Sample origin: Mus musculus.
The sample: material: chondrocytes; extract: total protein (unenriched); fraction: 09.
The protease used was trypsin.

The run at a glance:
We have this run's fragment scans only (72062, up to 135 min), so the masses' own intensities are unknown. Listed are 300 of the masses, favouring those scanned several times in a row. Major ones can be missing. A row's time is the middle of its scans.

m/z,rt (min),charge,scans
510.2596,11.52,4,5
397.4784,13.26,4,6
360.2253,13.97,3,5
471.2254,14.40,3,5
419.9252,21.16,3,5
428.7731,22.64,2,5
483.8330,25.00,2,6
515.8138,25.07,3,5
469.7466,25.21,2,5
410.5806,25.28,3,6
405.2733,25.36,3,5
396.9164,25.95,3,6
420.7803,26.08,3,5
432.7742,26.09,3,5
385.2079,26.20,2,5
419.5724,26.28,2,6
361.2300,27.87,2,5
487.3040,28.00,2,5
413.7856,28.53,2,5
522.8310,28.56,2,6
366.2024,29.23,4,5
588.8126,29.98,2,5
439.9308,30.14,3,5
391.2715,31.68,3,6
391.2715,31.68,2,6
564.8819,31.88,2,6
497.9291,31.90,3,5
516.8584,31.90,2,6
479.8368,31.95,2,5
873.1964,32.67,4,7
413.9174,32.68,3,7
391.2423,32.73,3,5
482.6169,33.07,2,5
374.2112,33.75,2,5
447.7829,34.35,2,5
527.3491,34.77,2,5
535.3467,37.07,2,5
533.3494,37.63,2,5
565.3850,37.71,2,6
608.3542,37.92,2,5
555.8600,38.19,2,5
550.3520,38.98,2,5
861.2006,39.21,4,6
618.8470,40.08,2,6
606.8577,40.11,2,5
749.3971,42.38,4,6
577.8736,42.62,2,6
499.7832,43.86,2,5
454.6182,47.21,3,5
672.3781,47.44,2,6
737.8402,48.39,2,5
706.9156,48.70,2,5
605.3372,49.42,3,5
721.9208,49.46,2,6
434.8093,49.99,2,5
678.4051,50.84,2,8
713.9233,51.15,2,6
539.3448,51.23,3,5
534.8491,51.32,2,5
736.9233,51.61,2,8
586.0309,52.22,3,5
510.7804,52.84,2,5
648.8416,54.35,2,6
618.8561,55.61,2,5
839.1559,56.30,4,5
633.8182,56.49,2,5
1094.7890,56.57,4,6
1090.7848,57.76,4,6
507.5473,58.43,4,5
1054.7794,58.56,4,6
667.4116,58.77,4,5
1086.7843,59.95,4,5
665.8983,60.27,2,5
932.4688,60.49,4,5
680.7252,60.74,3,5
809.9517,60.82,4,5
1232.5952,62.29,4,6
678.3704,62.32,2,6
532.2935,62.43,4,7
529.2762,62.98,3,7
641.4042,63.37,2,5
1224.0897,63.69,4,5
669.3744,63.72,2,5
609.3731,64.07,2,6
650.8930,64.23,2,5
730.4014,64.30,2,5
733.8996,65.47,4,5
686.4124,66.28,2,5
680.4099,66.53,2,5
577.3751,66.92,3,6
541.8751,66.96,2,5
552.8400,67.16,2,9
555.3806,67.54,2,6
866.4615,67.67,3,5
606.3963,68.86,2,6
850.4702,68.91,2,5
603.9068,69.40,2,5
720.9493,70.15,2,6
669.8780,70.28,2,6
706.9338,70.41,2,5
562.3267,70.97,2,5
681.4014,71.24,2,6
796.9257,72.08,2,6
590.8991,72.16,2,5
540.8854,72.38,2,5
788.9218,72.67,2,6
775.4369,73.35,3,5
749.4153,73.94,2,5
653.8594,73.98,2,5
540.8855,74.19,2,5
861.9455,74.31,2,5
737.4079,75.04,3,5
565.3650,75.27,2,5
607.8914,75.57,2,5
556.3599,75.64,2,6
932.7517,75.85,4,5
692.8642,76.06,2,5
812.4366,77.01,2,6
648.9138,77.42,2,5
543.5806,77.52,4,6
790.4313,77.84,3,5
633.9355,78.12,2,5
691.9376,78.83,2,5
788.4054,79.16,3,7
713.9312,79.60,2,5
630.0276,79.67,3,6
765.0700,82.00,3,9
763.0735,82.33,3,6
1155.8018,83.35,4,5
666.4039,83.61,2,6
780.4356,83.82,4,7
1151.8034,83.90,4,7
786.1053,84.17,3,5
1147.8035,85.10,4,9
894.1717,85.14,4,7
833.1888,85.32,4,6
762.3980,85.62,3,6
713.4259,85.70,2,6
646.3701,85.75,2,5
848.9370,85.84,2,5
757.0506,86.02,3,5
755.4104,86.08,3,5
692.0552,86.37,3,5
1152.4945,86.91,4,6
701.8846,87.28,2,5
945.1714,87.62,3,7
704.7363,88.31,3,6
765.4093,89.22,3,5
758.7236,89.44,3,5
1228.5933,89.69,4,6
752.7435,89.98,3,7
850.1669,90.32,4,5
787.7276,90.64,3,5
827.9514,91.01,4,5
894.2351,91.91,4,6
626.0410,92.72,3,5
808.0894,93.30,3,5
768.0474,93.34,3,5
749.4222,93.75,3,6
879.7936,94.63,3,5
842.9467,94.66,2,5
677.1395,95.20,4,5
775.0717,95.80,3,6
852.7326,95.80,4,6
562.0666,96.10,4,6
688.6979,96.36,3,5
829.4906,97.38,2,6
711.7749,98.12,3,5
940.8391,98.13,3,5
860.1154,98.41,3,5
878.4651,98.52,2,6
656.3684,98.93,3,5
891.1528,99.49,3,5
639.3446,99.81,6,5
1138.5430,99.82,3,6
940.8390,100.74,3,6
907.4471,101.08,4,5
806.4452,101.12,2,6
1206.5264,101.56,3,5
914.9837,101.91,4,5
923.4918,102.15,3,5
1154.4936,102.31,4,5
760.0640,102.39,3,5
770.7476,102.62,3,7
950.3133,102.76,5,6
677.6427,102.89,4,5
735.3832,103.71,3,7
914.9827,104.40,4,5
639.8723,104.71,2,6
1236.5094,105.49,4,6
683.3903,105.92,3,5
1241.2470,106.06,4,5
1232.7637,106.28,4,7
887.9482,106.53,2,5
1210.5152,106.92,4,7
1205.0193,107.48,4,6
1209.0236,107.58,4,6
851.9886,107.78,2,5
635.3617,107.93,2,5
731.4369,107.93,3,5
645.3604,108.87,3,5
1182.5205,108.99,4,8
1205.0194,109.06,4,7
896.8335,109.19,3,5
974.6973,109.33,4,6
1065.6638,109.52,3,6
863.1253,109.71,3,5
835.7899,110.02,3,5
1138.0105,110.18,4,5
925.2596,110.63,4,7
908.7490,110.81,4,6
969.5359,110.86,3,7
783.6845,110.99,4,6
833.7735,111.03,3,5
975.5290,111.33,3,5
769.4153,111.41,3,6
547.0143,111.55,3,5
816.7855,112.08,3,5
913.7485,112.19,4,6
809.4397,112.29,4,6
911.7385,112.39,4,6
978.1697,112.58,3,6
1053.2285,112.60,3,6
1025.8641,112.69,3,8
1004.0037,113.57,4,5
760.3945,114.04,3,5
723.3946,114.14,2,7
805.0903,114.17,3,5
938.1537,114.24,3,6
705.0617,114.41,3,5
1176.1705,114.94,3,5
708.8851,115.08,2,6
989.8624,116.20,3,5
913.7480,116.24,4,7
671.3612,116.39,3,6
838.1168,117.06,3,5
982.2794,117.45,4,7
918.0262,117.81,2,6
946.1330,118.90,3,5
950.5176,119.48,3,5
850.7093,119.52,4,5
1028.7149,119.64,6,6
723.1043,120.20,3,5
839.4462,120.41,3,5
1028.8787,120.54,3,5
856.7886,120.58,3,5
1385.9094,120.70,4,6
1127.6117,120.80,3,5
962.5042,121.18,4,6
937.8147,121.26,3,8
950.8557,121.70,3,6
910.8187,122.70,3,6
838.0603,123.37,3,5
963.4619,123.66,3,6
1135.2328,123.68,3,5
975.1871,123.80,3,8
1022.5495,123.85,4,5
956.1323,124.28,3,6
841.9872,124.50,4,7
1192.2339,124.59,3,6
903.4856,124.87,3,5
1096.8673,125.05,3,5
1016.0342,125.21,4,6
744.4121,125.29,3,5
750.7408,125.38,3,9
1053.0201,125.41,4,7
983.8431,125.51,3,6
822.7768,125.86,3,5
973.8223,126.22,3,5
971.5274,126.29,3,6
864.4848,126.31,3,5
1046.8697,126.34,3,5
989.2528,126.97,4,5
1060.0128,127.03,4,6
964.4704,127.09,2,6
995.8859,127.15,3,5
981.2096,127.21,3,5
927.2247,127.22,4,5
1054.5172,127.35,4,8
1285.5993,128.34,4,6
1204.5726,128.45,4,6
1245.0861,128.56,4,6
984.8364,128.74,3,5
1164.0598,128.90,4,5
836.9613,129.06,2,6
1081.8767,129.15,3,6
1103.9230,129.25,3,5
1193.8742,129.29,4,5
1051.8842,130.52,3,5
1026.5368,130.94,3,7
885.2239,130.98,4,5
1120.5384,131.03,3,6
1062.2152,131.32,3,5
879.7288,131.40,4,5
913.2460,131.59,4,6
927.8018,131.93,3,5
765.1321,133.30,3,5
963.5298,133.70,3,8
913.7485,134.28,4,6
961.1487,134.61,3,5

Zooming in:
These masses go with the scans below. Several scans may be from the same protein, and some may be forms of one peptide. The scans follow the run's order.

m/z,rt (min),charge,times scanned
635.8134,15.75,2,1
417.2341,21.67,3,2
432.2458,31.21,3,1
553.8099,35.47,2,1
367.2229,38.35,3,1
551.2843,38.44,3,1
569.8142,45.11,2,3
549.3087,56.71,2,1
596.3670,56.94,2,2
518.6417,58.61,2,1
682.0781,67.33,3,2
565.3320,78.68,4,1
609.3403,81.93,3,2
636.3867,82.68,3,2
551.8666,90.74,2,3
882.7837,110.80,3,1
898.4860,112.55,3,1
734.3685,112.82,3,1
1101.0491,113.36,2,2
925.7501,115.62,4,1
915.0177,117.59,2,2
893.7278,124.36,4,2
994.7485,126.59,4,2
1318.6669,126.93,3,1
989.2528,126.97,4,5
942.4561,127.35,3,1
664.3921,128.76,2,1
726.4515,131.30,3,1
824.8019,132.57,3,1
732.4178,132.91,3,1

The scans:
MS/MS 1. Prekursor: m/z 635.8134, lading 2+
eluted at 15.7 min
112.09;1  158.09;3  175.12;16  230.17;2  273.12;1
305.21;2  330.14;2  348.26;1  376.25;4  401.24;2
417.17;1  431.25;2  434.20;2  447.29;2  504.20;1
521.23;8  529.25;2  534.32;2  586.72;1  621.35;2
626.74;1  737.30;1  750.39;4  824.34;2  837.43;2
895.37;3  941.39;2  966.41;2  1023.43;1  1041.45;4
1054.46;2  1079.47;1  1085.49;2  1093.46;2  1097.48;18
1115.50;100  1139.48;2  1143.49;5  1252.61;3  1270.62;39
Fragment assignments:
y(1) 175.12
y(4) 434.20
y(5) 521.23
y(7) 737.30
y(8) 824.34
y(9) 895.37
b(1) 376.25
b(2) 447.29
b(3) 534.32
b(4) 621.35
b(5) 750.39
b(6) 837.43
y(1)-NH3 158.09
y(2)-NH3 273.12
y(3)-NH3 330.14
y(4)-NH3 417.17
y(5)-NH3 504.20
a(1) 348.26
parent 1270.62
imm(R-NH3) 112.09
tag ion 305.21
Suggested sequence: [+304.2071]-AASSESSGDR
Confidence: 99%
From: Splicing factor 3B subunit 2 (Sf3b2, Q3UJB0)

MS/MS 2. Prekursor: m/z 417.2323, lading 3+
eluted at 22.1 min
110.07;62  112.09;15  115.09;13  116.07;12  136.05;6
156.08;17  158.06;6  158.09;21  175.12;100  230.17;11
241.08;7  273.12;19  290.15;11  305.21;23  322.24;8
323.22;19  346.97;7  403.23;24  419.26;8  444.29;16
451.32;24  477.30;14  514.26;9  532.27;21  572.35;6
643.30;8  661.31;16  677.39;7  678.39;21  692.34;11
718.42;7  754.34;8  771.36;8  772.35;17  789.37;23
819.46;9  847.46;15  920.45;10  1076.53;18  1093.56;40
Fragment assignments:
y(1) 175.12
y(2) 290.15
y(3) 403.23
y(4) 532.27
y(5) 661.31
y(6) 789.37
b(3) 718.42
b(4) 847.46
y(1)-NH3 158.09
y(2)-NH3 273.12
y(4)-H2O 514.26
y(5)-H2O 643.30
y(6)-H2O 771.36
y(6)-NH3 772.35
b(2)-NH3 572.35
a(4) 819.46
imm(R-NH3) 112.09
tag ion 305.21
Suggested sequence: [+304.2071]-RQEELDR
Confidence: 99%
From: Structural maintenance of chromosomes protein 3 (Smc3, Q9CW03)

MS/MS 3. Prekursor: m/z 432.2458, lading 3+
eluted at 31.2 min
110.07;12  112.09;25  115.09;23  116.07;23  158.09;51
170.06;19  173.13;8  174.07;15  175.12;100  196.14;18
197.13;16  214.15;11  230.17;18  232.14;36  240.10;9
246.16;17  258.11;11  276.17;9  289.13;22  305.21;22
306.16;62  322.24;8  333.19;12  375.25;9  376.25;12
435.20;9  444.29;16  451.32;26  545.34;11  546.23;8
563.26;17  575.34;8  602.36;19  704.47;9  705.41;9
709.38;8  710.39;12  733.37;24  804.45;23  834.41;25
Fragment assignments:
y(1) 175.12
y(2) 306.16
y(3) 435.20
y(4) 563.26
y(6) 733.37
y(7) 834.41
y(1)-NH3 158.09
y(2)-NH3 289.13
y(4)-NH3 546.23
b(2)-NH3 545.34
b(3)-NH3 602.36
internal QE-H2O 240.10
internal QE 258.11
imm(R-NH3) 112.09
tag ion 305.21
Suggested sequence: [+304.2071]-RTGIQEMR
Confidence: 99%
From: Splicing factor 3B subunit 2 (Sf3b2, Q3UJB0)

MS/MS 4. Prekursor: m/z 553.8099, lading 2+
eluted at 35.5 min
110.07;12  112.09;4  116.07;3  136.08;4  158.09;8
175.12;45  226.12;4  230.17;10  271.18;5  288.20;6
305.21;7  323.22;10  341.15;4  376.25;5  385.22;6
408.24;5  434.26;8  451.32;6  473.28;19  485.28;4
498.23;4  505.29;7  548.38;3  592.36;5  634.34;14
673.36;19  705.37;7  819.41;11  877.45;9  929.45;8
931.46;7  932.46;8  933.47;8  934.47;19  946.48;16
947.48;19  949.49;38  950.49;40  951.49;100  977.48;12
Fragment assignments:
y(1) 175.12
y(2) 288.20
y(4) 473.28
y(6) 673.36
b(1) 434.26
b(2) 505.29
b(3) 634.34
b(4) 705.37
b(5) 819.41
y(1)-NH3 158.09
y(2)-NH3 271.18
y(3)-NH3 385.22
imm(R-NH3) 112.09
tag ion 305.21
Suggested sequence: [+304.2071]-EAEANLR
Confidence: 99%
From: E3 ubiquitin-protein ligase HECTD1 (Hectd1, Q69ZR2) (or a close relative)

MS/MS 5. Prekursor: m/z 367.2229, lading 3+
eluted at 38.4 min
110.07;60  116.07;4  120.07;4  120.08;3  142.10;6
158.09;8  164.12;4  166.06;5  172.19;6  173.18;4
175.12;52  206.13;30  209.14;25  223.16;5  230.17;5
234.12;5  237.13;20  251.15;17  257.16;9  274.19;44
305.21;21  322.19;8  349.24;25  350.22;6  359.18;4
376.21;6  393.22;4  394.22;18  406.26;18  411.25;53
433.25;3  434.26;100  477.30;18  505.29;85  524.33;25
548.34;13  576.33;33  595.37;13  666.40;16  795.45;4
Fragment assignments:
y(1) 175.12
y(2) 274.19
y(3) 411.25
y(3)^2 206.13
y(4) 524.33
y(5) 595.37
y(6) 666.40
b(1) 434.26
b(2) 505.29
b(3) 576.33
y(1)-NH3 158.09
y(2)-NH3 257.16
y(3)-NH3 394.22
a(1) 406.26
a(2) 477.30
a(3) 548.34
internal HV-CO 209.14
internal LH-CO 223.16
internal HV 237.13
internal LH 251.15
internal ALH 322.19
internal LHV 350.22
internal AALH 393.22
imm(H) 110.07
tag ion 305.21
Suggested sequence: [+304.2071]-EAALHVR
Confidence: 99%
From: Ras-related protein Rab-34 (Rab34, Q64008)

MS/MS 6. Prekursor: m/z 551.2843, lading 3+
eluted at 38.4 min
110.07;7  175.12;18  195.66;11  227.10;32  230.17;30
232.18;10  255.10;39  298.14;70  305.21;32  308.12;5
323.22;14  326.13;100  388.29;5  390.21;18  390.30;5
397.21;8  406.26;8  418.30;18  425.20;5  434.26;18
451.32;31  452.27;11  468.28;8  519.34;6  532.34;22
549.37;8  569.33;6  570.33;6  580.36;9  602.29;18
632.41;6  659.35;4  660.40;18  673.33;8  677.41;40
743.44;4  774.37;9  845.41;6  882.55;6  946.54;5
Fragment assignments:
y(1) 175.12
y(3) 390.21
y(5) 602.29
y(6) 673.33
y(7) 774.37
y(8) 845.41
b(1) 418.30
b(2) 532.34
b(3) 660.40
b(4)-CH4SO 743.44
a(1) 390.30
a(3) 632.41
tag ion 305.21
Suggested sequence: [+304.2071]-INQM[+15.9949]ATAPDSQR
Confidence: 99%
From: Structural maintenance of chromosomes protein 3 (Smc3, Q9CW03)

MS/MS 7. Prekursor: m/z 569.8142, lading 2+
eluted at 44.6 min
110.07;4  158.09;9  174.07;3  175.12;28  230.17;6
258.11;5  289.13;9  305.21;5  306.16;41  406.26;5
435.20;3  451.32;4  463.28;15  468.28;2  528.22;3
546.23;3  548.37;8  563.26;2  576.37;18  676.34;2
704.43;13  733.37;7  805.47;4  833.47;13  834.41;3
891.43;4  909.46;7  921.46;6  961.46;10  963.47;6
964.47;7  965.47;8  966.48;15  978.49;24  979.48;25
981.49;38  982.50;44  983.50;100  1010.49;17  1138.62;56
Compared with scan 3, this peptide measures about 156.10 Da lighter. The peaks in common include scan 3's y(1), y(2), y(3), y(4) and y(6).
Fragment assignments:
y(1) 175.12
y(2) 306.16
y(3) 435.20
y(4) 563.26
y(5) 676.34
y(6) 733.37
b(1) 406.26
b(2) 463.28
b(3) 576.37
b(4) 704.43
b(5) 833.47
y(1)-NH3 158.09
y(2)-NH3 289.13
y(4)-NH3 546.23
a(3) 548.37
a(5) 805.47
parent 1138.62
tag ion 305.21
Suggested sequence: [+304.2071]-TGIQEMR
Confidence: 99%
From: Splicing factor 3B subunit 2 (Sf3b2, Q3UJB0)

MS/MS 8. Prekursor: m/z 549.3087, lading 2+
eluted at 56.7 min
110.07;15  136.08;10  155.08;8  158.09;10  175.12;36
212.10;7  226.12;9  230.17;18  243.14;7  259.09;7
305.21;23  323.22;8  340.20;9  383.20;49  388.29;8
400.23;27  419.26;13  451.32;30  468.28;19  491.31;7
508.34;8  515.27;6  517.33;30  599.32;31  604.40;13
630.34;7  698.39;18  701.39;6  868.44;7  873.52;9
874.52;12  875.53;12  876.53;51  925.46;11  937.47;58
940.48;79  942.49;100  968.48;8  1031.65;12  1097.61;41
Fragment assignments:
y(1) 175.12
y(4) 400.23
y(6) 630.34
b(1) 468.28
b(2) 599.32
b(3) 698.39
y(1)-NH3 158.09
y(4)-NH3 383.20
parent 1097.61
internal PGA 226.12
imm(Y) 136.08
tag ion 305.21
Suggested sequence: [+304.2071]-YMVPGAR
Confidence: 95%
From: E3 ubiquitin-protein ligase HECTD1 (Hectd1, Q69ZR2)

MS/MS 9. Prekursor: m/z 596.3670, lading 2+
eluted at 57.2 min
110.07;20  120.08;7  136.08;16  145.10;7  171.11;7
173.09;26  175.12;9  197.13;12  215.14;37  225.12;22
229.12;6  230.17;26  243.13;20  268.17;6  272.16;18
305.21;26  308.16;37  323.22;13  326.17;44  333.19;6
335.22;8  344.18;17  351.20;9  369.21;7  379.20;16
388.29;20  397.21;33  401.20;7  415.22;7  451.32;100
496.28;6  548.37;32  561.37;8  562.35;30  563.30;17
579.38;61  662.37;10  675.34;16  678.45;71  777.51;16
Fragment assignments:
y(1) 451.32
y(2) 579.38
y(3) 678.45
y(4) 777.51
b(2) 243.13
b(3) 344.18
b(4) 415.22
y(2)-H2O 561.37
y(2)-NH3 562.35
b(2)-H2O 225.12
b(3)-H2O 326.17
b(4)-H2O 397.21
b(5)-H2O 496.28
a(2) 215.14
internal TA-CO 145.10
internal AV 171.11
internal TA 173.09
internal TAV 272.16
tag ion 305.21
Suggested sequence: ELTAVVQK[+304.2071]
Confidence: 99%
From: Small ribosomal subunit protein uS3 (Rps3, P62908)

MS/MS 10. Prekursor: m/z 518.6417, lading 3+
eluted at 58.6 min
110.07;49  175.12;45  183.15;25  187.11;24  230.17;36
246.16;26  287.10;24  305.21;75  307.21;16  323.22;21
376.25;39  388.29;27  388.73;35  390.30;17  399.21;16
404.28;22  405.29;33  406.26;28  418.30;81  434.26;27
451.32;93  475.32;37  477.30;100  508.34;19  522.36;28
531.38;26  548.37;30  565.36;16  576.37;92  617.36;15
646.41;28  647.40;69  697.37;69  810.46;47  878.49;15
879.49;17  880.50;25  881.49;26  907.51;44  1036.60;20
Fragment assignments:
y(1) 175.12
y(3) 399.21
y(6) 697.37
y(7) 810.46
y(8) 907.51
b(1) 406.26
b(2) 477.30
b(3) 576.37
b(4) 647.40
a(3) 548.37
imm(H) 110.07
tag ion 305.21
Suggested sequence: [+304.2071]-TAVAPLGQLHSR
Confidence: 99%
From: Transmembrane protein with metallophosphoesterase domain (Tmppe, D3Z286)

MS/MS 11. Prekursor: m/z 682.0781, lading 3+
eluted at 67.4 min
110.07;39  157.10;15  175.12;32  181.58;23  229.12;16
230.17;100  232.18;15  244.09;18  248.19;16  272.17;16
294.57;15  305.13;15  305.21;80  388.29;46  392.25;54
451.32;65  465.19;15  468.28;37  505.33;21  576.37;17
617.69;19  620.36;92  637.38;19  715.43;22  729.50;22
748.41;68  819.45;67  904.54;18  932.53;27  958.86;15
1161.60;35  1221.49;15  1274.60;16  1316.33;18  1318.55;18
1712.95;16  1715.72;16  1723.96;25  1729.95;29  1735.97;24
Fragment assignments:
y(1) 451.32
b(1) 392.25
b(2) 505.33
b(3) 620.36
b(4) 748.41
b(5) 819.45
b(6) 932.53
b(8) 1161.60
a(6) 904.54
tag ion 305.21
Suggested sequence: [+304.2071]-SLDQAINDK[+304.2071]K[+304.2071]
Confidence: 99%
From: Structural maintenance of chromosomes protein 3 (Smc3, Q9CW03)

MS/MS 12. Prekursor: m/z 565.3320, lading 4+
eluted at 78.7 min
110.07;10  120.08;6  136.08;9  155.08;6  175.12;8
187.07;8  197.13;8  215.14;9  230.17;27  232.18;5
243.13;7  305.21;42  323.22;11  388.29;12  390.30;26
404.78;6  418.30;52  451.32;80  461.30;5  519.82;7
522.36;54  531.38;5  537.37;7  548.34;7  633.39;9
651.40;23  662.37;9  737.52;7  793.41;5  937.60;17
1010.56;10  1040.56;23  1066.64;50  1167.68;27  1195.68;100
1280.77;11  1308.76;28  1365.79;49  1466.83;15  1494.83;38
Fragment assignments:
y(1) 451.32
y(2) 522.36
y(3) 651.40
b(1) 737.52
b(2)^2 404.78
b(3) 937.60
b(4) 1066.64
b(5) 1195.68
b(6) 1308.76
b(7) 1365.79
b(8) 1494.83
y(3)-H2O 633.39
a(5) 1167.68
a(6) 1280.77
a(8) 1466.83
internal GE 187.07
internal EL-CO 215.14
internal EL 243.13
tag ion 305.21
Suggested sequence: [+304.2071]-K[+304.2071]AEEELGELEAK[+304.2071]
Confidence: 99%
From: Structural maintenance of chromosomes protein 3 (Smc3, Q9CW03)

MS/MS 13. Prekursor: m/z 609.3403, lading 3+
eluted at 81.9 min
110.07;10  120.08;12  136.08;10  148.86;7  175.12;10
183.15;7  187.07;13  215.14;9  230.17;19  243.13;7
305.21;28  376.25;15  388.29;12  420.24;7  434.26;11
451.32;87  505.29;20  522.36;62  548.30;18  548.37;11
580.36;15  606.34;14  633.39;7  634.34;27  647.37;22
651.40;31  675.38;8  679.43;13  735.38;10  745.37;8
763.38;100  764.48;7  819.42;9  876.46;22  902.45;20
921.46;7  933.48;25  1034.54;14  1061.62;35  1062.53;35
Against scan 12, the neutral mass is about 432.30 Da lighter. Recurring here: that scan's y(1), y(2) and y(3). Moved by the same mass: scan 12's b(3) to 505.29 (b(2) here), b(4) to 634.34 (b(3) here), b(5) to 763.38 (b(4) here), b(6) to 876.46 (b(5) here), b(7) to 933.48 (b(6) here).
Fragment assignments:
y(1) 451.32
y(2) 522.36
y(3) 651.40
y(4) 764.48
b(1) 376.25
b(2) 505.29
b(3) 634.34
b(4) 763.38
b(5) 876.46
b(6) 933.48
b(7) 1062.53
y(3)-H2O 633.39
b(4)-H2O 745.37
a(3) 606.34
a(4) 735.38
a(7) 1034.54
internal GE 187.07
internal EL-CO 215.14
internal EL 243.13
tag ion 305.21
Suggested sequence: [+304.2071]-AEEELGELEAK[+304.2071]
Confidence: 99%
From: Structural maintenance of chromosomes protein 3 (Smc3, Q9CW03)

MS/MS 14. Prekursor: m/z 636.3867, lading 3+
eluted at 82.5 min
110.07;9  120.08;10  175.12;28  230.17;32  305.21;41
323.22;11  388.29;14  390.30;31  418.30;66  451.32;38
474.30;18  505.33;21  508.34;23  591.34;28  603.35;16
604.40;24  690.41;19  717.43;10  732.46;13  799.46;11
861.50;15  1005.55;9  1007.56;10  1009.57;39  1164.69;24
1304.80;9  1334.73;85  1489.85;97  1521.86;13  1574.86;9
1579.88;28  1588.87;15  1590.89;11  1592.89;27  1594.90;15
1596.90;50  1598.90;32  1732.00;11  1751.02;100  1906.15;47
Fragment assignments:
y(1) 175.12
y(4) 474.30
y(5) 603.35
y(7) 1164.69
y(10) 1489.85
b(1) 418.30
b(6) 1304.80
b(7)^2 717.43
a(1) 390.30
tag ion 305.21
Suggested sequence: [+304.2071]-LPIDK[+304.2071]EEVSLR
Confidence: 99%
From: Structural maintenance of chromosomes protein 3 (Smc3, Q9CW03)

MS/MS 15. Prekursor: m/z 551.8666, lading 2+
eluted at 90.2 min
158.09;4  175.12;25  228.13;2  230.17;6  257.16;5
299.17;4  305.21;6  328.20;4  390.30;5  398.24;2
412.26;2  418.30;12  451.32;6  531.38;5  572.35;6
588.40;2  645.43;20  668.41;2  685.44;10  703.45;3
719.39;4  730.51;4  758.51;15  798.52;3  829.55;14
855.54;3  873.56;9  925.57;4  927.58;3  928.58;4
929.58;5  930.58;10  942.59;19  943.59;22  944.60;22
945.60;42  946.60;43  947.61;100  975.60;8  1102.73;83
Fragment assignments:
y(1) 175.12
y(6) 572.35
y(7) 685.44
b(1) 418.30
b(2) 531.38
b(3) 588.40
b(4) 645.43
b(5) 758.51
b(6) 829.55
y(1)-NH3 158.09
y(2)-NH3 257.16
y(3)-NH3 328.20
y(7)-NH3 668.41
a(1) 390.30
a(5) 730.51
parent 1102.73
internal LGG 228.13
internal GGLA 299.17
tag ion 305.21
Suggested sequence: [+304.2071]-LLGGLAVR
Confidence: 99%
From: Small ribosomal subunit protein uS3 (Rps3, P62908)

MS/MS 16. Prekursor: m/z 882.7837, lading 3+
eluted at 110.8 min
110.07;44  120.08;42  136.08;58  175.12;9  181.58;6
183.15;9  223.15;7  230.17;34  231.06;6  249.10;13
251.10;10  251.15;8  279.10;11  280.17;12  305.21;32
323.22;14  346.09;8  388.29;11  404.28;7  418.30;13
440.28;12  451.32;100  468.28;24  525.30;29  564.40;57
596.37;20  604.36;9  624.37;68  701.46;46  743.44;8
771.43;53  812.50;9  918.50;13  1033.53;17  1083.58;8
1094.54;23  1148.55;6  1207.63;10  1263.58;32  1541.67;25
Fragment assignments:
y(1) 451.32
y(2) 564.40
y(3) 701.46
b(1) 468.28
b(2) 525.30
b(3) 624.37
b(4) 771.43
b(5) 918.50
b(6) 1033.53
b(7) 1148.55
b(8) 1263.58
b(10) 1541.67
y(4)-NH3 812.50
a(1) 440.28
a(3) 596.37
a(4) 743.44
internal HL-CO 223.15
internal DD 231.06
internal DY-CO 251.10
internal HL 251.15
internal DY 279.10
internal DDD 346.09
imm(H) 110.07
imm(F) 120.08
imm(Y) 136.08
tag ion 305.21
Suggested sequence: [+304.2071]-YGVFFDDDYDYLQHLK[+304.2071]
Confidence: 99%
From: Protein LTV1 homolog (Ltv1, Q6NSQ7)

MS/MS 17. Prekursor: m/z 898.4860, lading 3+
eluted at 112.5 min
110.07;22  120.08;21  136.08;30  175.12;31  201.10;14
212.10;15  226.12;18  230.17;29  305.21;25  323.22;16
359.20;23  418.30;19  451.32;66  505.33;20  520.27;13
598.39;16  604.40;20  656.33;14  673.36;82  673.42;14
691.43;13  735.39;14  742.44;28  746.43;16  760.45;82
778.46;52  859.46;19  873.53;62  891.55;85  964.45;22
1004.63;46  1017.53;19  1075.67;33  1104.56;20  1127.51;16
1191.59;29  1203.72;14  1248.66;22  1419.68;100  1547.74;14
Fragment assignments:
y(1) 175.12
y(6) 673.36
y(8) 859.46
y(10) 1017.53
y(11) 1104.56
y(12) 1191.59
y(14) 1419.68
y(16) 1547.74
b(1) 418.30
b(2) 505.33
b(3) 604.40
b(4) 691.43
b(5) 778.46
b(6) 891.55
b(7) 1004.63
b(8) 1075.67
b(10) 1203.72
y(6)-NH3 656.33
b(4)-H2O 673.42
b(5)-H2O 760.45
b(6)-H2O 873.53
internal PN 212.10
internal GAP 226.12
tag ion 305.21
Suggested sequence: [+304.2071]-LSVSSLLAAGAPMSSSASVPNLSSR
Confidence: 99%
From: E3 ubiquitin-protein ligase HECTD1 (Hectd1, Q69ZR2)

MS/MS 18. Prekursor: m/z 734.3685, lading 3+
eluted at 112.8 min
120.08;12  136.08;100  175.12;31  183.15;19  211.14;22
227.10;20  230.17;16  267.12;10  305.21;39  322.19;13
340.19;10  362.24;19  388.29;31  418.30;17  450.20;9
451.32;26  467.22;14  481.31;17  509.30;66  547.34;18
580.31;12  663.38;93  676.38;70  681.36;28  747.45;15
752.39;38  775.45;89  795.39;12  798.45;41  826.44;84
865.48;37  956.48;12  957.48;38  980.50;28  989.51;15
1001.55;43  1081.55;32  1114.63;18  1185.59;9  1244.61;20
Fragment assignments:
y(1) 175.12
y(3) 467.22
y(4) 580.31
y(5) 681.36
y(6) 752.39
y(7) 865.48
y(8) 980.50
y(9) 1081.55
y(10) 1244.61
b(1) 362.24
b(2) 509.30
b(4) 663.38
b(5) 826.44
b(6) 957.48
y(3)-NH3 450.20
a(2) 481.31
a(5) 798.45
imm(F) 120.08
imm(Y) 136.08
tag ion 305.21
Suggested sequence: [+304.2071]-GFPGYMYTDLATIYER
Confidence: 99%
From: V-type proton ATPase subunit B, brain isoform (Atp6v1b2, P62814) (or a close relative)

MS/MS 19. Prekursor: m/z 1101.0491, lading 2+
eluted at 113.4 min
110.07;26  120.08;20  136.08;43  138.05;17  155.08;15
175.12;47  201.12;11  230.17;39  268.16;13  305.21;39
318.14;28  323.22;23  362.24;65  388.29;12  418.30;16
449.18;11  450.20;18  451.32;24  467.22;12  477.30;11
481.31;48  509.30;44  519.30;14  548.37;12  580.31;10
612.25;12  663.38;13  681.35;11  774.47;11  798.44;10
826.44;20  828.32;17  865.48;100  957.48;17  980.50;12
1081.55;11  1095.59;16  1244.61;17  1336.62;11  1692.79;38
Same neutral mass as scan 18, at another charge. Recurring here: that scan's y(1), y(3), y(4), y(5), y(7), y(8), y(9) and y(10).
Fragment assignments:
y(1) 175.12
y(3) 467.22
y(4) 580.31
y(5) 681.35
y(7) 865.48
y(8) 980.50
y(9) 1081.55
y(10) 1244.61
y(14) 1692.79
b(1) 362.24
b(2) 509.30
b(4) 663.38
b(5) 826.44
b(6) 957.48
b(9) 1336.62
y(3)-NH3 450.20
a(2) 481.31
a(5) 798.44
internal PG 155.08
internal PGY 318.14
internal PGYM 449.18
internal PGYMY 612.25
imm(F) 120.08
imm(Y) 136.08
tag ion 305.21
Suggested sequence: [+304.2071]-GFPGYMYTDLATIYER
Confidence: 99%
From: V-type proton ATPase subunit B, brain isoform (Atp6v1b2, P62814) (or a close relative)

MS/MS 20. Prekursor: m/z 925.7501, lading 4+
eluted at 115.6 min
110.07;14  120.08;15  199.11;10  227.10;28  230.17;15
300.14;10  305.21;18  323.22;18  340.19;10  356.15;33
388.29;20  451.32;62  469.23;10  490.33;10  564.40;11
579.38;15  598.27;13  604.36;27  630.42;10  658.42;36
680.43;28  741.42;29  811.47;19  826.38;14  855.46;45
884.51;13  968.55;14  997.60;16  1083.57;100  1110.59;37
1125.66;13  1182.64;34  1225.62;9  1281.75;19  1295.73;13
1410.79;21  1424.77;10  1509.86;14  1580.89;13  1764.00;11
Fragment assignments:
y(1) 451.32
y(2) 579.38
y(3) 680.43
y(4) 811.47
y(7) 1110.59
y(8) 1225.62
b(2) 490.33
b(4) 658.42
b(6) 884.51
b(7) 997.60
b(8) 1125.66
b(10) 1281.75
b(11) 1410.79
b(12) 1509.86
b(13) 1580.89
a(4) 630.42
internal PMA 300.14
internal PEL 340.19
internal PEE 356.15
internal PEEL 469.23
internal PEELE 598.27
tag ion 305.21
Suggested sequence: K[+304.2071]GPAPELQGVEVALAPEELELDPMAMTQK[+304.2071]
Confidence: 99%
From: Splicing factor 3B subunit 2 (Sf3b2, Q3UJB0)

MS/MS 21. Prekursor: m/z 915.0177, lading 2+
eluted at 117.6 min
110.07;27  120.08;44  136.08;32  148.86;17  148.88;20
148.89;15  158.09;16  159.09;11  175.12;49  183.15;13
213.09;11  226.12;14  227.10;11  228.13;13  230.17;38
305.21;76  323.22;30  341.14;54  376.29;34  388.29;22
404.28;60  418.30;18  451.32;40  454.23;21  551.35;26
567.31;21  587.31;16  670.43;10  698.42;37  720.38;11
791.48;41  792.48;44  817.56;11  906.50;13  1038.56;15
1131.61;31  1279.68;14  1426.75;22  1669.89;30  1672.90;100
Fragment assignments:
y(1) 175.12
y(6) 791.48
y(7) 906.50
y(9) 1131.61
b(1) 404.28
b(2) 551.35
b(3) 698.42
b(6) 1038.56
y(1)-NH3 158.09
a(1) 376.29
a(3) 670.43
internal PQD 341.14
internal PQDL 454.23
internal PQDLL 567.31
imm(F) 120.08
imm(Y) 136.08
tag ion 305.21
Suggested sequence: [+304.2071]-VFFPQDLLVQYR
Confidence: 99%
From: Transcription elongation factor, mitochondrial (Tefm, Q5SSK3)

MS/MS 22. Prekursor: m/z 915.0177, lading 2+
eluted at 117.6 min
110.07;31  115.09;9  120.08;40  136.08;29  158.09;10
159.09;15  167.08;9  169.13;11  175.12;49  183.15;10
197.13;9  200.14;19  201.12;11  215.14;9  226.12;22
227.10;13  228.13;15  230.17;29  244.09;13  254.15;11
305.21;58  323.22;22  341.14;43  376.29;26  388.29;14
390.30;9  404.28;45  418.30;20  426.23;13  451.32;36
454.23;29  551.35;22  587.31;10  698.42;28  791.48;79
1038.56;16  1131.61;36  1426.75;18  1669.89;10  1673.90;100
The same precursor as scan 21 and at about the same time. Shared peaks include that scan's b(1), b(2), b(3), b(6), y(1), y(6) and y(9).
Fragment assignments:
y(1) 175.12
y(6) 791.48
y(9) 1131.61
b(1) 404.28
b(2) 551.35
b(3) 698.42
b(6) 1038.56
y(1)-NH3 158.09
a(1) 376.29
internal PQD 341.14
internal PQDL 454.23
imm(F) 120.08
imm(Y) 136.08
tag ion 305.21
Suggested sequence: [+304.2071]-VFFPQDLLVQYR
Confidence: 90%
From: Transcription elongation factor, mitochondrial (Tefm, Q5SSK3)

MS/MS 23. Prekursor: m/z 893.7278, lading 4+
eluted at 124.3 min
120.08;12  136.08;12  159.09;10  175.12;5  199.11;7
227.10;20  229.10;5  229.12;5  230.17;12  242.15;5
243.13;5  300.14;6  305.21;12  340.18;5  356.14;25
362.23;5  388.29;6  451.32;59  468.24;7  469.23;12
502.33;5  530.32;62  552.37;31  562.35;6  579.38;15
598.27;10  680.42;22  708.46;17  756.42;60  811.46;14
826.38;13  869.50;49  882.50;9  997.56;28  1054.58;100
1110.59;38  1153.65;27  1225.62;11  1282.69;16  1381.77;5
Compared with scan 20, the neutral mass is about 128.09 Da lighter. The peaks in common include that scan's y(1), y(2), y(3), y(4), y(7) and y(8). Moved by the same mass: scan 20's b(2) to 362.23 (b(1) here), b(4) to 530.32 (b(3) here), b(6) to 756.42 (b(5) here), b(7) to 869.50 (b(6) here), b(8) to 997.56 (b(7) here).
Fragment assignments:
y(1) 451.32
y(2) 579.38
y(3) 680.42
y(4) 811.46
y(5) 882.50
y(7) 1110.59
y(8) 1225.62
b(1) 362.23
b(3) 530.32
b(5) 756.42
b(6) 869.50
b(7) 997.56
b(8) 1054.58
b(9) 1153.65
b(10) 1282.69
b(11) 1381.77
y(2)-NH3 562.35
a(3) 502.33
internal PE-CO 199.11
internal PE 227.10
internal PM 229.10
internal VE 229.12
internal LQ 242.15
internal EL 243.13
internal PMA 300.14
internal PEE 356.14
internal PELQ 468.24
internal PEEL 469.23
internal PEELE 598.27
tag ion 305.21
Suggested sequence: [+304.2071]-GPAPELQGVEVALAPEELELDPMAMTQK[+304.2071]
Confidence: 99%
From: Splicing factor 3B subunit 2 (Sf3b2, Q3UJB0)

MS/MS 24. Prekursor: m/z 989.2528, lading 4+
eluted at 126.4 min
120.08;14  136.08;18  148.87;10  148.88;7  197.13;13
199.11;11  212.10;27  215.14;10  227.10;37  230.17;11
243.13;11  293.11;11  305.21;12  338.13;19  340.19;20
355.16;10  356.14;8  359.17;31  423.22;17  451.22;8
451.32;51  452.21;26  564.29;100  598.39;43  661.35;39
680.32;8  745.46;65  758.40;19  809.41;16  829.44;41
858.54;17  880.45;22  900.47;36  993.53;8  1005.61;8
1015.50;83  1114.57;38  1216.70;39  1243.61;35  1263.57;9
Fragment assignments:
y(1) 451.32
y(2) 598.39
y(3) 745.46
y(4) 858.54
y(5) 1005.61
y(7) 1216.70
b(3) 564.29
b(4) 661.35
b(5) 758.40
b(6) 829.44
b(7) 900.47
b(8) 1015.50
b(9) 1114.57
b(10) 1243.61
internal EP-CO 199.11
internal PN 212.10
internal EI-CO 215.14
internal EP 227.10
internal EI 243.13
internal EY 293.11
internal EEP-H2O 338.13
internal PEI 340.19
internal PAAD 355.16
internal EEP 356.14
internal PNF 359.17
internal PPAAD 452.21
imm(F) 120.08
imm(Y) 136.08
tag ion 305.21
Suggested sequence: [+304.2071]-GSDPPAADVEIEYVTEEPEIYEPNFIFFK[+304.2071]
Confidence: 99%
From: Splicing factor 3B subunit 2 (Sf3b2, Q3UJB0)

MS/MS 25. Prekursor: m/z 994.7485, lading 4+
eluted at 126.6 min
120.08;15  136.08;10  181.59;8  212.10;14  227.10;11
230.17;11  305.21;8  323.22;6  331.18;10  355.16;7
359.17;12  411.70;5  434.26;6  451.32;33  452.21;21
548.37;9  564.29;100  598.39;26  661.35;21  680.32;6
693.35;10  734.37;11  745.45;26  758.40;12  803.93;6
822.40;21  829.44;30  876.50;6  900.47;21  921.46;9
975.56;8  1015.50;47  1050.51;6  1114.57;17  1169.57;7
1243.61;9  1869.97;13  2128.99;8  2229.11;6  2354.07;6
Fragment assignments:
y(1) 451.32
y(2) 598.39
y(3) 745.45
y(12) 1869.97
y(15) 2229.11
b(3) 564.29
b(4) 661.35
b(5) 758.40
b(6) 829.44
b(7) 900.47
b(8) 1015.50
b(9) 1114.57
b(10) 1243.61
internal PN 212.10
internal EP 227.10
internal PAAD 355.16
internal PNF 359.17
internal PPAAD 452.21
imm(F) 120.08
imm(Y) 136.08
tag ion 305.21
Suggested sequence: [+304.2071]-GSDPPAADVEIEYVTEEPEIYEPNFIFFK[+304.2071] and a sodium ion in place of a proton (+21.982 Da), position not fixed by the fragments
Confidence: 40%
From: Splicing factor 3B subunit 2 (Sf3b2, Q3UJB0), if the peptide is right

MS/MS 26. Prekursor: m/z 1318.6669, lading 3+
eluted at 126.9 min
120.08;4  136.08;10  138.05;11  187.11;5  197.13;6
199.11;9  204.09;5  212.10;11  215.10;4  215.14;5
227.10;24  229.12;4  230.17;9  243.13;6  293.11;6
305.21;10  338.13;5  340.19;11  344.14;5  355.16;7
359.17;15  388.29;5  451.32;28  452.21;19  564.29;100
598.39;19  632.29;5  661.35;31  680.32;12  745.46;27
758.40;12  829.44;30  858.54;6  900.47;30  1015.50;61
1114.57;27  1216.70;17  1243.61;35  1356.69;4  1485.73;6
Same neutral mass as scan 24, in a different charge state. Shared peaks include scan 24's b(8), b(9), b(10), y(1), y(2), y(3), y(4) and y(7).
Fragment assignments:
y(1) 451.32
y(2) 598.39
y(3) 745.46
y(4) 858.54
y(7) 1216.70
b(3) 564.29
b(4) 661.35
b(5) 758.40
b(6) 829.44
b(7) 900.47
b(8) 1015.50
b(9) 1114.57
b(10) 1243.61
b(11) 1356.69
b(12) 1485.73
internal DV-CO 187.11
internal EP-CO 199.11
internal PN 212.10
internal DV 215.10
internal EI-CO 215.14
internal EP 227.10
internal VE 229.12
internal EI 243.13
internal EY 293.11
internal PEI 340.19
internal DVE 344.14
internal PAAD 355.16
internal PNF 359.17
internal PPAAD 452.21
internal PEIYE 632.29
imm(F) 120.08
imm(Y) 136.08
tag ion 305.21
Suggested sequence: [+304.2071]-GSDPPAADVEIEYVTEEPEIYEPNFIFFK[+304.2071]
Confidence: 99%
From: Splicing factor 3B subunit 2 (Sf3b2, Q3UJB0)

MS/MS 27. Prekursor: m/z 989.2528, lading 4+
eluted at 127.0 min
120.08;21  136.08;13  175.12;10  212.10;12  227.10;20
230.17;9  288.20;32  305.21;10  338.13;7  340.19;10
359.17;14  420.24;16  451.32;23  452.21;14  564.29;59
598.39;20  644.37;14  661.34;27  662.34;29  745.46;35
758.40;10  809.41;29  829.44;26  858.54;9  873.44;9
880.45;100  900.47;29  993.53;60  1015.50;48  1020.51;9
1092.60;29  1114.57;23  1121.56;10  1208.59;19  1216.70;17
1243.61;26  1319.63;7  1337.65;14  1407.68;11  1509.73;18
Same precursor as scan 24. Recurring here: that scan's b(8), b(9), b(10), y(1), y(2), y(3), y(4) and y(7).
Fragment assignments:
y(1) 451.32
y(2) 598.39
y(3) 745.46
y(4) 858.54
y(7) 1216.70
b(3) 564.29
b(4) 661.34
b(5) 758.40
b(6) 829.44
b(7) 900.47
b(8) 1015.50
b(9) 1114.57
b(10) 1243.61
internal PN 212.10
internal EP 227.10
internal PEI 340.19
internal PNF 359.17
internal PPAAD 452.21
imm(F) 120.08
imm(Y) 136.08
tag ion 305.21
Suggested sequence: [+304.2071]-GSDPPAADVEIEYVTEEPEIYEPNFIFFK[+304.2071]
Confidence: 90%
From: Splicing factor 3B subunit 2 (Sf3b2, Q3UJB0)

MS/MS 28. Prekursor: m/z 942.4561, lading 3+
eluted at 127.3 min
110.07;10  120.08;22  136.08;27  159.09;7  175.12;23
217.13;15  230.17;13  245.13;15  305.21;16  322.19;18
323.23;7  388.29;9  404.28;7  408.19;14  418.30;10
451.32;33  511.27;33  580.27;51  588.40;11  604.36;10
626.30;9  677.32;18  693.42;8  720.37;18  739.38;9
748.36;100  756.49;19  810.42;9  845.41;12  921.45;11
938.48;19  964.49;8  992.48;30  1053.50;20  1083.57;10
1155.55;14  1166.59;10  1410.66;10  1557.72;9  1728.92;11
Fragment assignments:
y(1) 175.12
y(4) 511.27
y(5) 626.30
y(6) 739.38
y(7) 810.42
y(8) 938.48
y(9) 1053.50
y(10) 1166.59
y(12) 1410.66
y(13) 1557.72
b(2) 580.27
b(3) 677.32
b(4) 748.36
b(5) 845.41
b(6) 992.48
b(7) 1155.55
y(8)-NH3 921.45
a(4) 720.37
a(6) 964.49
internal PF-CO 217.13
internal PF 245.13
internal PFY 408.19
imm(H) 110.07
imm(F) 120.08
imm(Y) 136.08
tag ion 305.21
Suggested sequence: [+304.2071]-C[+57.0215]DPAPFYLFDEIDQALDAQHR
Confidence: 99%
From: Structural maintenance of chromosomes protein 3 (Smc3, Q9CW03)

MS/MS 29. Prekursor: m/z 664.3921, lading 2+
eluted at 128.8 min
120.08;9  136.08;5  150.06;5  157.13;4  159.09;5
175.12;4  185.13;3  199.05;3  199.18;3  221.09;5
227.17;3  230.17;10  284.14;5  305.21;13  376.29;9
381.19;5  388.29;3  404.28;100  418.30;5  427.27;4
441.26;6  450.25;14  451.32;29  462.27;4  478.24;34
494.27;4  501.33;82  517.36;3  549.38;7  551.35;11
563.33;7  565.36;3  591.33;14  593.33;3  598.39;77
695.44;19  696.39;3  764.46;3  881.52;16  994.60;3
Fragment assignments:
y(1) 150.06
y(2) 221.09
b(1) 404.28
b(2) 501.33
b(3) 598.39
b(4) 695.44
b(5) 881.52
b(6) 994.60
a(1) 376.29
internal IA-CO 157.13
internal IA 185.13
internal LI-CO 199.18
internal LI 227.17
internal PW 284.14
internal PPW 381.19
internal PPPW 478.24
internal PPWL 494.27
internal PPPWL 591.33
imm(W) 159.09
tag ion 305.21
Suggested sequence: [+304.2071]-VPPPWLIAM
Confidence: 99%
From: Splicing factor 3B subunit 2 (Sf3b2, Q3UJB0)

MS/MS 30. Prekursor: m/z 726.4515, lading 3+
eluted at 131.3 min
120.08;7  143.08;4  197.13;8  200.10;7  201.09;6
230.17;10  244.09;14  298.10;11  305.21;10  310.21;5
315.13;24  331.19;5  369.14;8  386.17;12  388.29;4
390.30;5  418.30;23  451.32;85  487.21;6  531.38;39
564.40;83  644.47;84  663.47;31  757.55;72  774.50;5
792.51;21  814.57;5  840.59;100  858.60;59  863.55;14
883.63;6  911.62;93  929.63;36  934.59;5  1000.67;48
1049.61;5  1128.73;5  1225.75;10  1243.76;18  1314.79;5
Fragment assignments:
y(1) 451.32
y(2) 564.40
y(3) 663.47
y(4) 792.51
y(5) 863.55
y(6) 934.59
y(7) 1049.61
b(1) 418.30
b(2) 531.38
b(3) 644.47
b(4) 757.55
b(5) 858.60
b(6) 929.63
b(7) 1000.67
b(8) 1128.73
b(9) 1243.76
b(10) 1314.79
y(4)-H2O 774.50
b(5)-H2O 840.59
b(6)-H2O 911.62
b(9)-H2O 1225.75
a(1) 390.30
internal AA 143.08
internal AQ 200.10
internal AE 201.09
internal QD 244.09
internal AQD 315.13
internal AAQD 386.17
tag ion 305.21
Suggested sequence: [+304.2071]-ILLLTAAQDAAEVLK[+304.2071]
Confidence: 99%
From: Torsin-1A-interacting protein 1 (Tor1aip1, Q921T2)

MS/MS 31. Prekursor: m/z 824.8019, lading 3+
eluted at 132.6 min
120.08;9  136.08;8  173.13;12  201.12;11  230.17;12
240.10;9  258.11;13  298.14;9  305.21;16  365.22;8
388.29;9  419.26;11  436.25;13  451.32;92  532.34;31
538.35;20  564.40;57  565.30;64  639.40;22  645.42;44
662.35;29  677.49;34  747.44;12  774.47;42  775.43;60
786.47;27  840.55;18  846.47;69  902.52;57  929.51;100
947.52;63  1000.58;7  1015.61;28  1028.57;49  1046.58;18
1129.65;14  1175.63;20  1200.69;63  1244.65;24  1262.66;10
Fragment assignments:
y(1) 451.32
y(2) 564.40
y(3) 677.49
y(4) 840.55
b(1) 436.25
b(2) 565.30
b(3) 662.35
b(4) 775.43
b(5) 846.47
b(6) 947.52
b(7) 1046.58
b(8) 1175.63
b(9) 1262.66
b(6)-H2O 929.51
b(7)-H2O 1028.57
b(9)-H2O 1244.65
a(4) 747.44
internal TV-CO 173.13
internal TV 201.12
internal EQ-H2O 240.10
internal EQ 258.11
imm(Y) 136.08
tag ion 305.21
Suggested sequence: [+304.2071]-MEPLATVESLEQYLLK[+304.2071]
Confidence: 99%
From: E3 ubiquitin-protein ligase HECTD1 (Hectd1, Q69ZR2)
Likely interfering peptide: [+304.2071]-NILEQINALTGTLFTSK[+304.2071]/3 at m/z 824.48, with b(2) 532.34, y(2) 538.35, y(3) 639.40, b(3) 645.42, b(4) 774.47, y(4) 786.47, b(5) 902.52, b(6) 1015.61, b(7) 1129.65, b(8) 1200.69

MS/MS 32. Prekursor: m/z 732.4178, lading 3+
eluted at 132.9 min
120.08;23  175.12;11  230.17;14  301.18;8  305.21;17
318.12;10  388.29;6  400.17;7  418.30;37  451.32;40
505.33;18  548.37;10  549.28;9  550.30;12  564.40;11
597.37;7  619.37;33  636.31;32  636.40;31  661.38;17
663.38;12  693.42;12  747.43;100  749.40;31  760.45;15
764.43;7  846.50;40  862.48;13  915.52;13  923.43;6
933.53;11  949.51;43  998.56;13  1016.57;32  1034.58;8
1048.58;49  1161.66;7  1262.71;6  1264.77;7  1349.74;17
Fragment assignments:
y(1) 175.12
y(4) 549.28
y(5) 636.31
y(6) 749.40
y(7) 862.48
y(8) 949.51
y(9) 1048.58
y(10) 1161.66
y(11) 1262.71
y(12) 1349.74
b(1) 418.30
b(2) 505.33
b(3) 619.37
b(4) 747.43
b(5) 846.50
b(6) 933.53
b(7) 1034.58
y(2)-NH3 318.12
b(6)-H2O 915.52
b(7)-H2O 1016.57
tag ion 305.21
Suggested sequence: [+304.2071]-LSNQVSTIVSLLSTLC[+57.0215]R
Confidence: 99%
From: E3 ubiquitin-protein ligase HECTD1 (Hectd1, Q69ZR2)

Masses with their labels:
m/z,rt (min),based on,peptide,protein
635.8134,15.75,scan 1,[+304.2071]-AASSESSGDR,Sf3b2
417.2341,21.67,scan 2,[+304.2071]-RQEELDR,Smc3
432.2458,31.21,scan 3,[+304.2071]-RTGIQEMR,Sf3b2
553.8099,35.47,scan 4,[+304.2071]-EAEANLR,Hectd1 (or a close relative)
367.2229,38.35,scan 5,[+304.2071]-EAALHVR,Rab34
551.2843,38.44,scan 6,[+304.2071]-INQM[+15.9949]ATAPDSQR,Smc3
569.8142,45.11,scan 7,[+304.2071]-TGIQEMR,Sf3b2
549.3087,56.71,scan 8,[+304.2071]-YMVPGAR,Hectd1
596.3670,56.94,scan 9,ELTAVVQK[+304.2071],Rps3
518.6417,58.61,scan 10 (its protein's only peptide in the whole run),[+304.2071]-TAVAPLGQLHSR,Tmppe (rests on one peptide)
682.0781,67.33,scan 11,[+304.2071]-SLDQAINDK[+304.2071]K[+304.2071],Smc3
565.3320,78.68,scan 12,[+304.2071]-K[+304.2071]AEEELGELEAK[+304.2071],Smc3
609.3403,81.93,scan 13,[+304.2071]-AEEELGELEAK[+304.2071],Smc3
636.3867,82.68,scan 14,[+304.2071]-LPIDK[+304.2071]EEVSLR,Smc3
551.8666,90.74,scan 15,[+304.2071]-LLGGLAVR,Rps3
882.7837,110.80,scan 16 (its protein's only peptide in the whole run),[+304.2071]-YGVFFDDDYDYLQHLK[+304.2071],Ltv1 (rests on one peptide)
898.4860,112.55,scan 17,[+304.2071]-LSVSSLLAAGAPMSSSASVPNLSSR,Hectd1
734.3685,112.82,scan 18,[+304.2071]-GFPGYMYTDLATIYER,Atp6v1b2 (or a close relative)
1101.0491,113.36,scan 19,[+304.2071]-GFPGYMYTDLATIYER,Atp6v1b2 (or a close relative)
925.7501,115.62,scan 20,K[+304.2071]GPAPELQGVEVALAPEELELDPMAMTQK[+304.2071],Sf3b2
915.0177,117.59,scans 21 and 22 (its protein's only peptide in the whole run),[+304.2071]-VFFPQDLLVQYR,Tefm (rests on one peptide)
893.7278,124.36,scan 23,[+304.2071]-GPAPELQGVEVALAPEELELDPMAMTQK[+304.2071],Sf3b2
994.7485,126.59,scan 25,"[+304.2071]-GSDPPAADVEIEYVTEEPEIYEPNFIFFK[+304.2071] plus a sodium ion in place of a proton (+21.982 Da), site not determined (only a guess)","Sf3b2, if the peptide is right"
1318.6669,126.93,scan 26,[+304.2071]-GSDPPAADVEIEYVTEEPEIYEPNFIFFK[+304.2071],Sf3b2
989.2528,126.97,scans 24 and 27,[+304.2071]-GSDPPAADVEIEYVTEEPEIYEPNFIFFK[+304.2071],Sf3b2
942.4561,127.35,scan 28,[+304.2071]-C[+57.0215]DPAPFYLFDEIDQALDAQHR,Smc3
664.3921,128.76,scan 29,[+304.2071]-VPPPWLIAM,Sf3b2
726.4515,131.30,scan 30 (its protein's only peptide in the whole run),[+304.2071]-ILLLTAAQDAAEVLK[+304.2071],Tor1aip1 (rests on one peptide)
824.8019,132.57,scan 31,[+304.2071]-MEPLATVESLEQYLLK[+304.2071],Hectd1
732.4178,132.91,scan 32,[+304.2071]-LSNQVSTIVSLLSTLC[+57.0215]R,Hectd1

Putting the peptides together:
- Scans 1, 3, 7, 20, 23, 24, 26, 27 and 29: 7 peptides of Splicing factor 3B subunit 2 (Sf3b2, Q3UJB0). These scans cover residues 324-333, 342-370, 513-520, 611-619 and 798-826 of its 878 residues. Scan 25 may belong here too.
- Scans 2, 6, 11, 12, 13, 14 and 28: 7 peptides of Structural maintenance of chromosomes protein 3 (Smc3, Q9CW03). These scans cover residues 89-99, 144-155, 401-410, 684-695, 1003-1009 and 1134-1154 of its 1217 residues.
- Scans 4, 8, 17, 31 and 32: 5 peptides of E3 ubiquitin-protein ligase HECTD1 (Hectd1, Q69ZR2). These scans cover residues 272-288, 1027-1042, 1259-1265, 1278-1284 and 1521-1545 of its 2618 residues. 1 of the peptides could also come from a close relative.
- Scans 9 and 15: 2 peptides of Small ribosomal subunit protein uS3 (Rps3, P62908). These scans cover residues 68-75 and 109-116 of its 243 residues.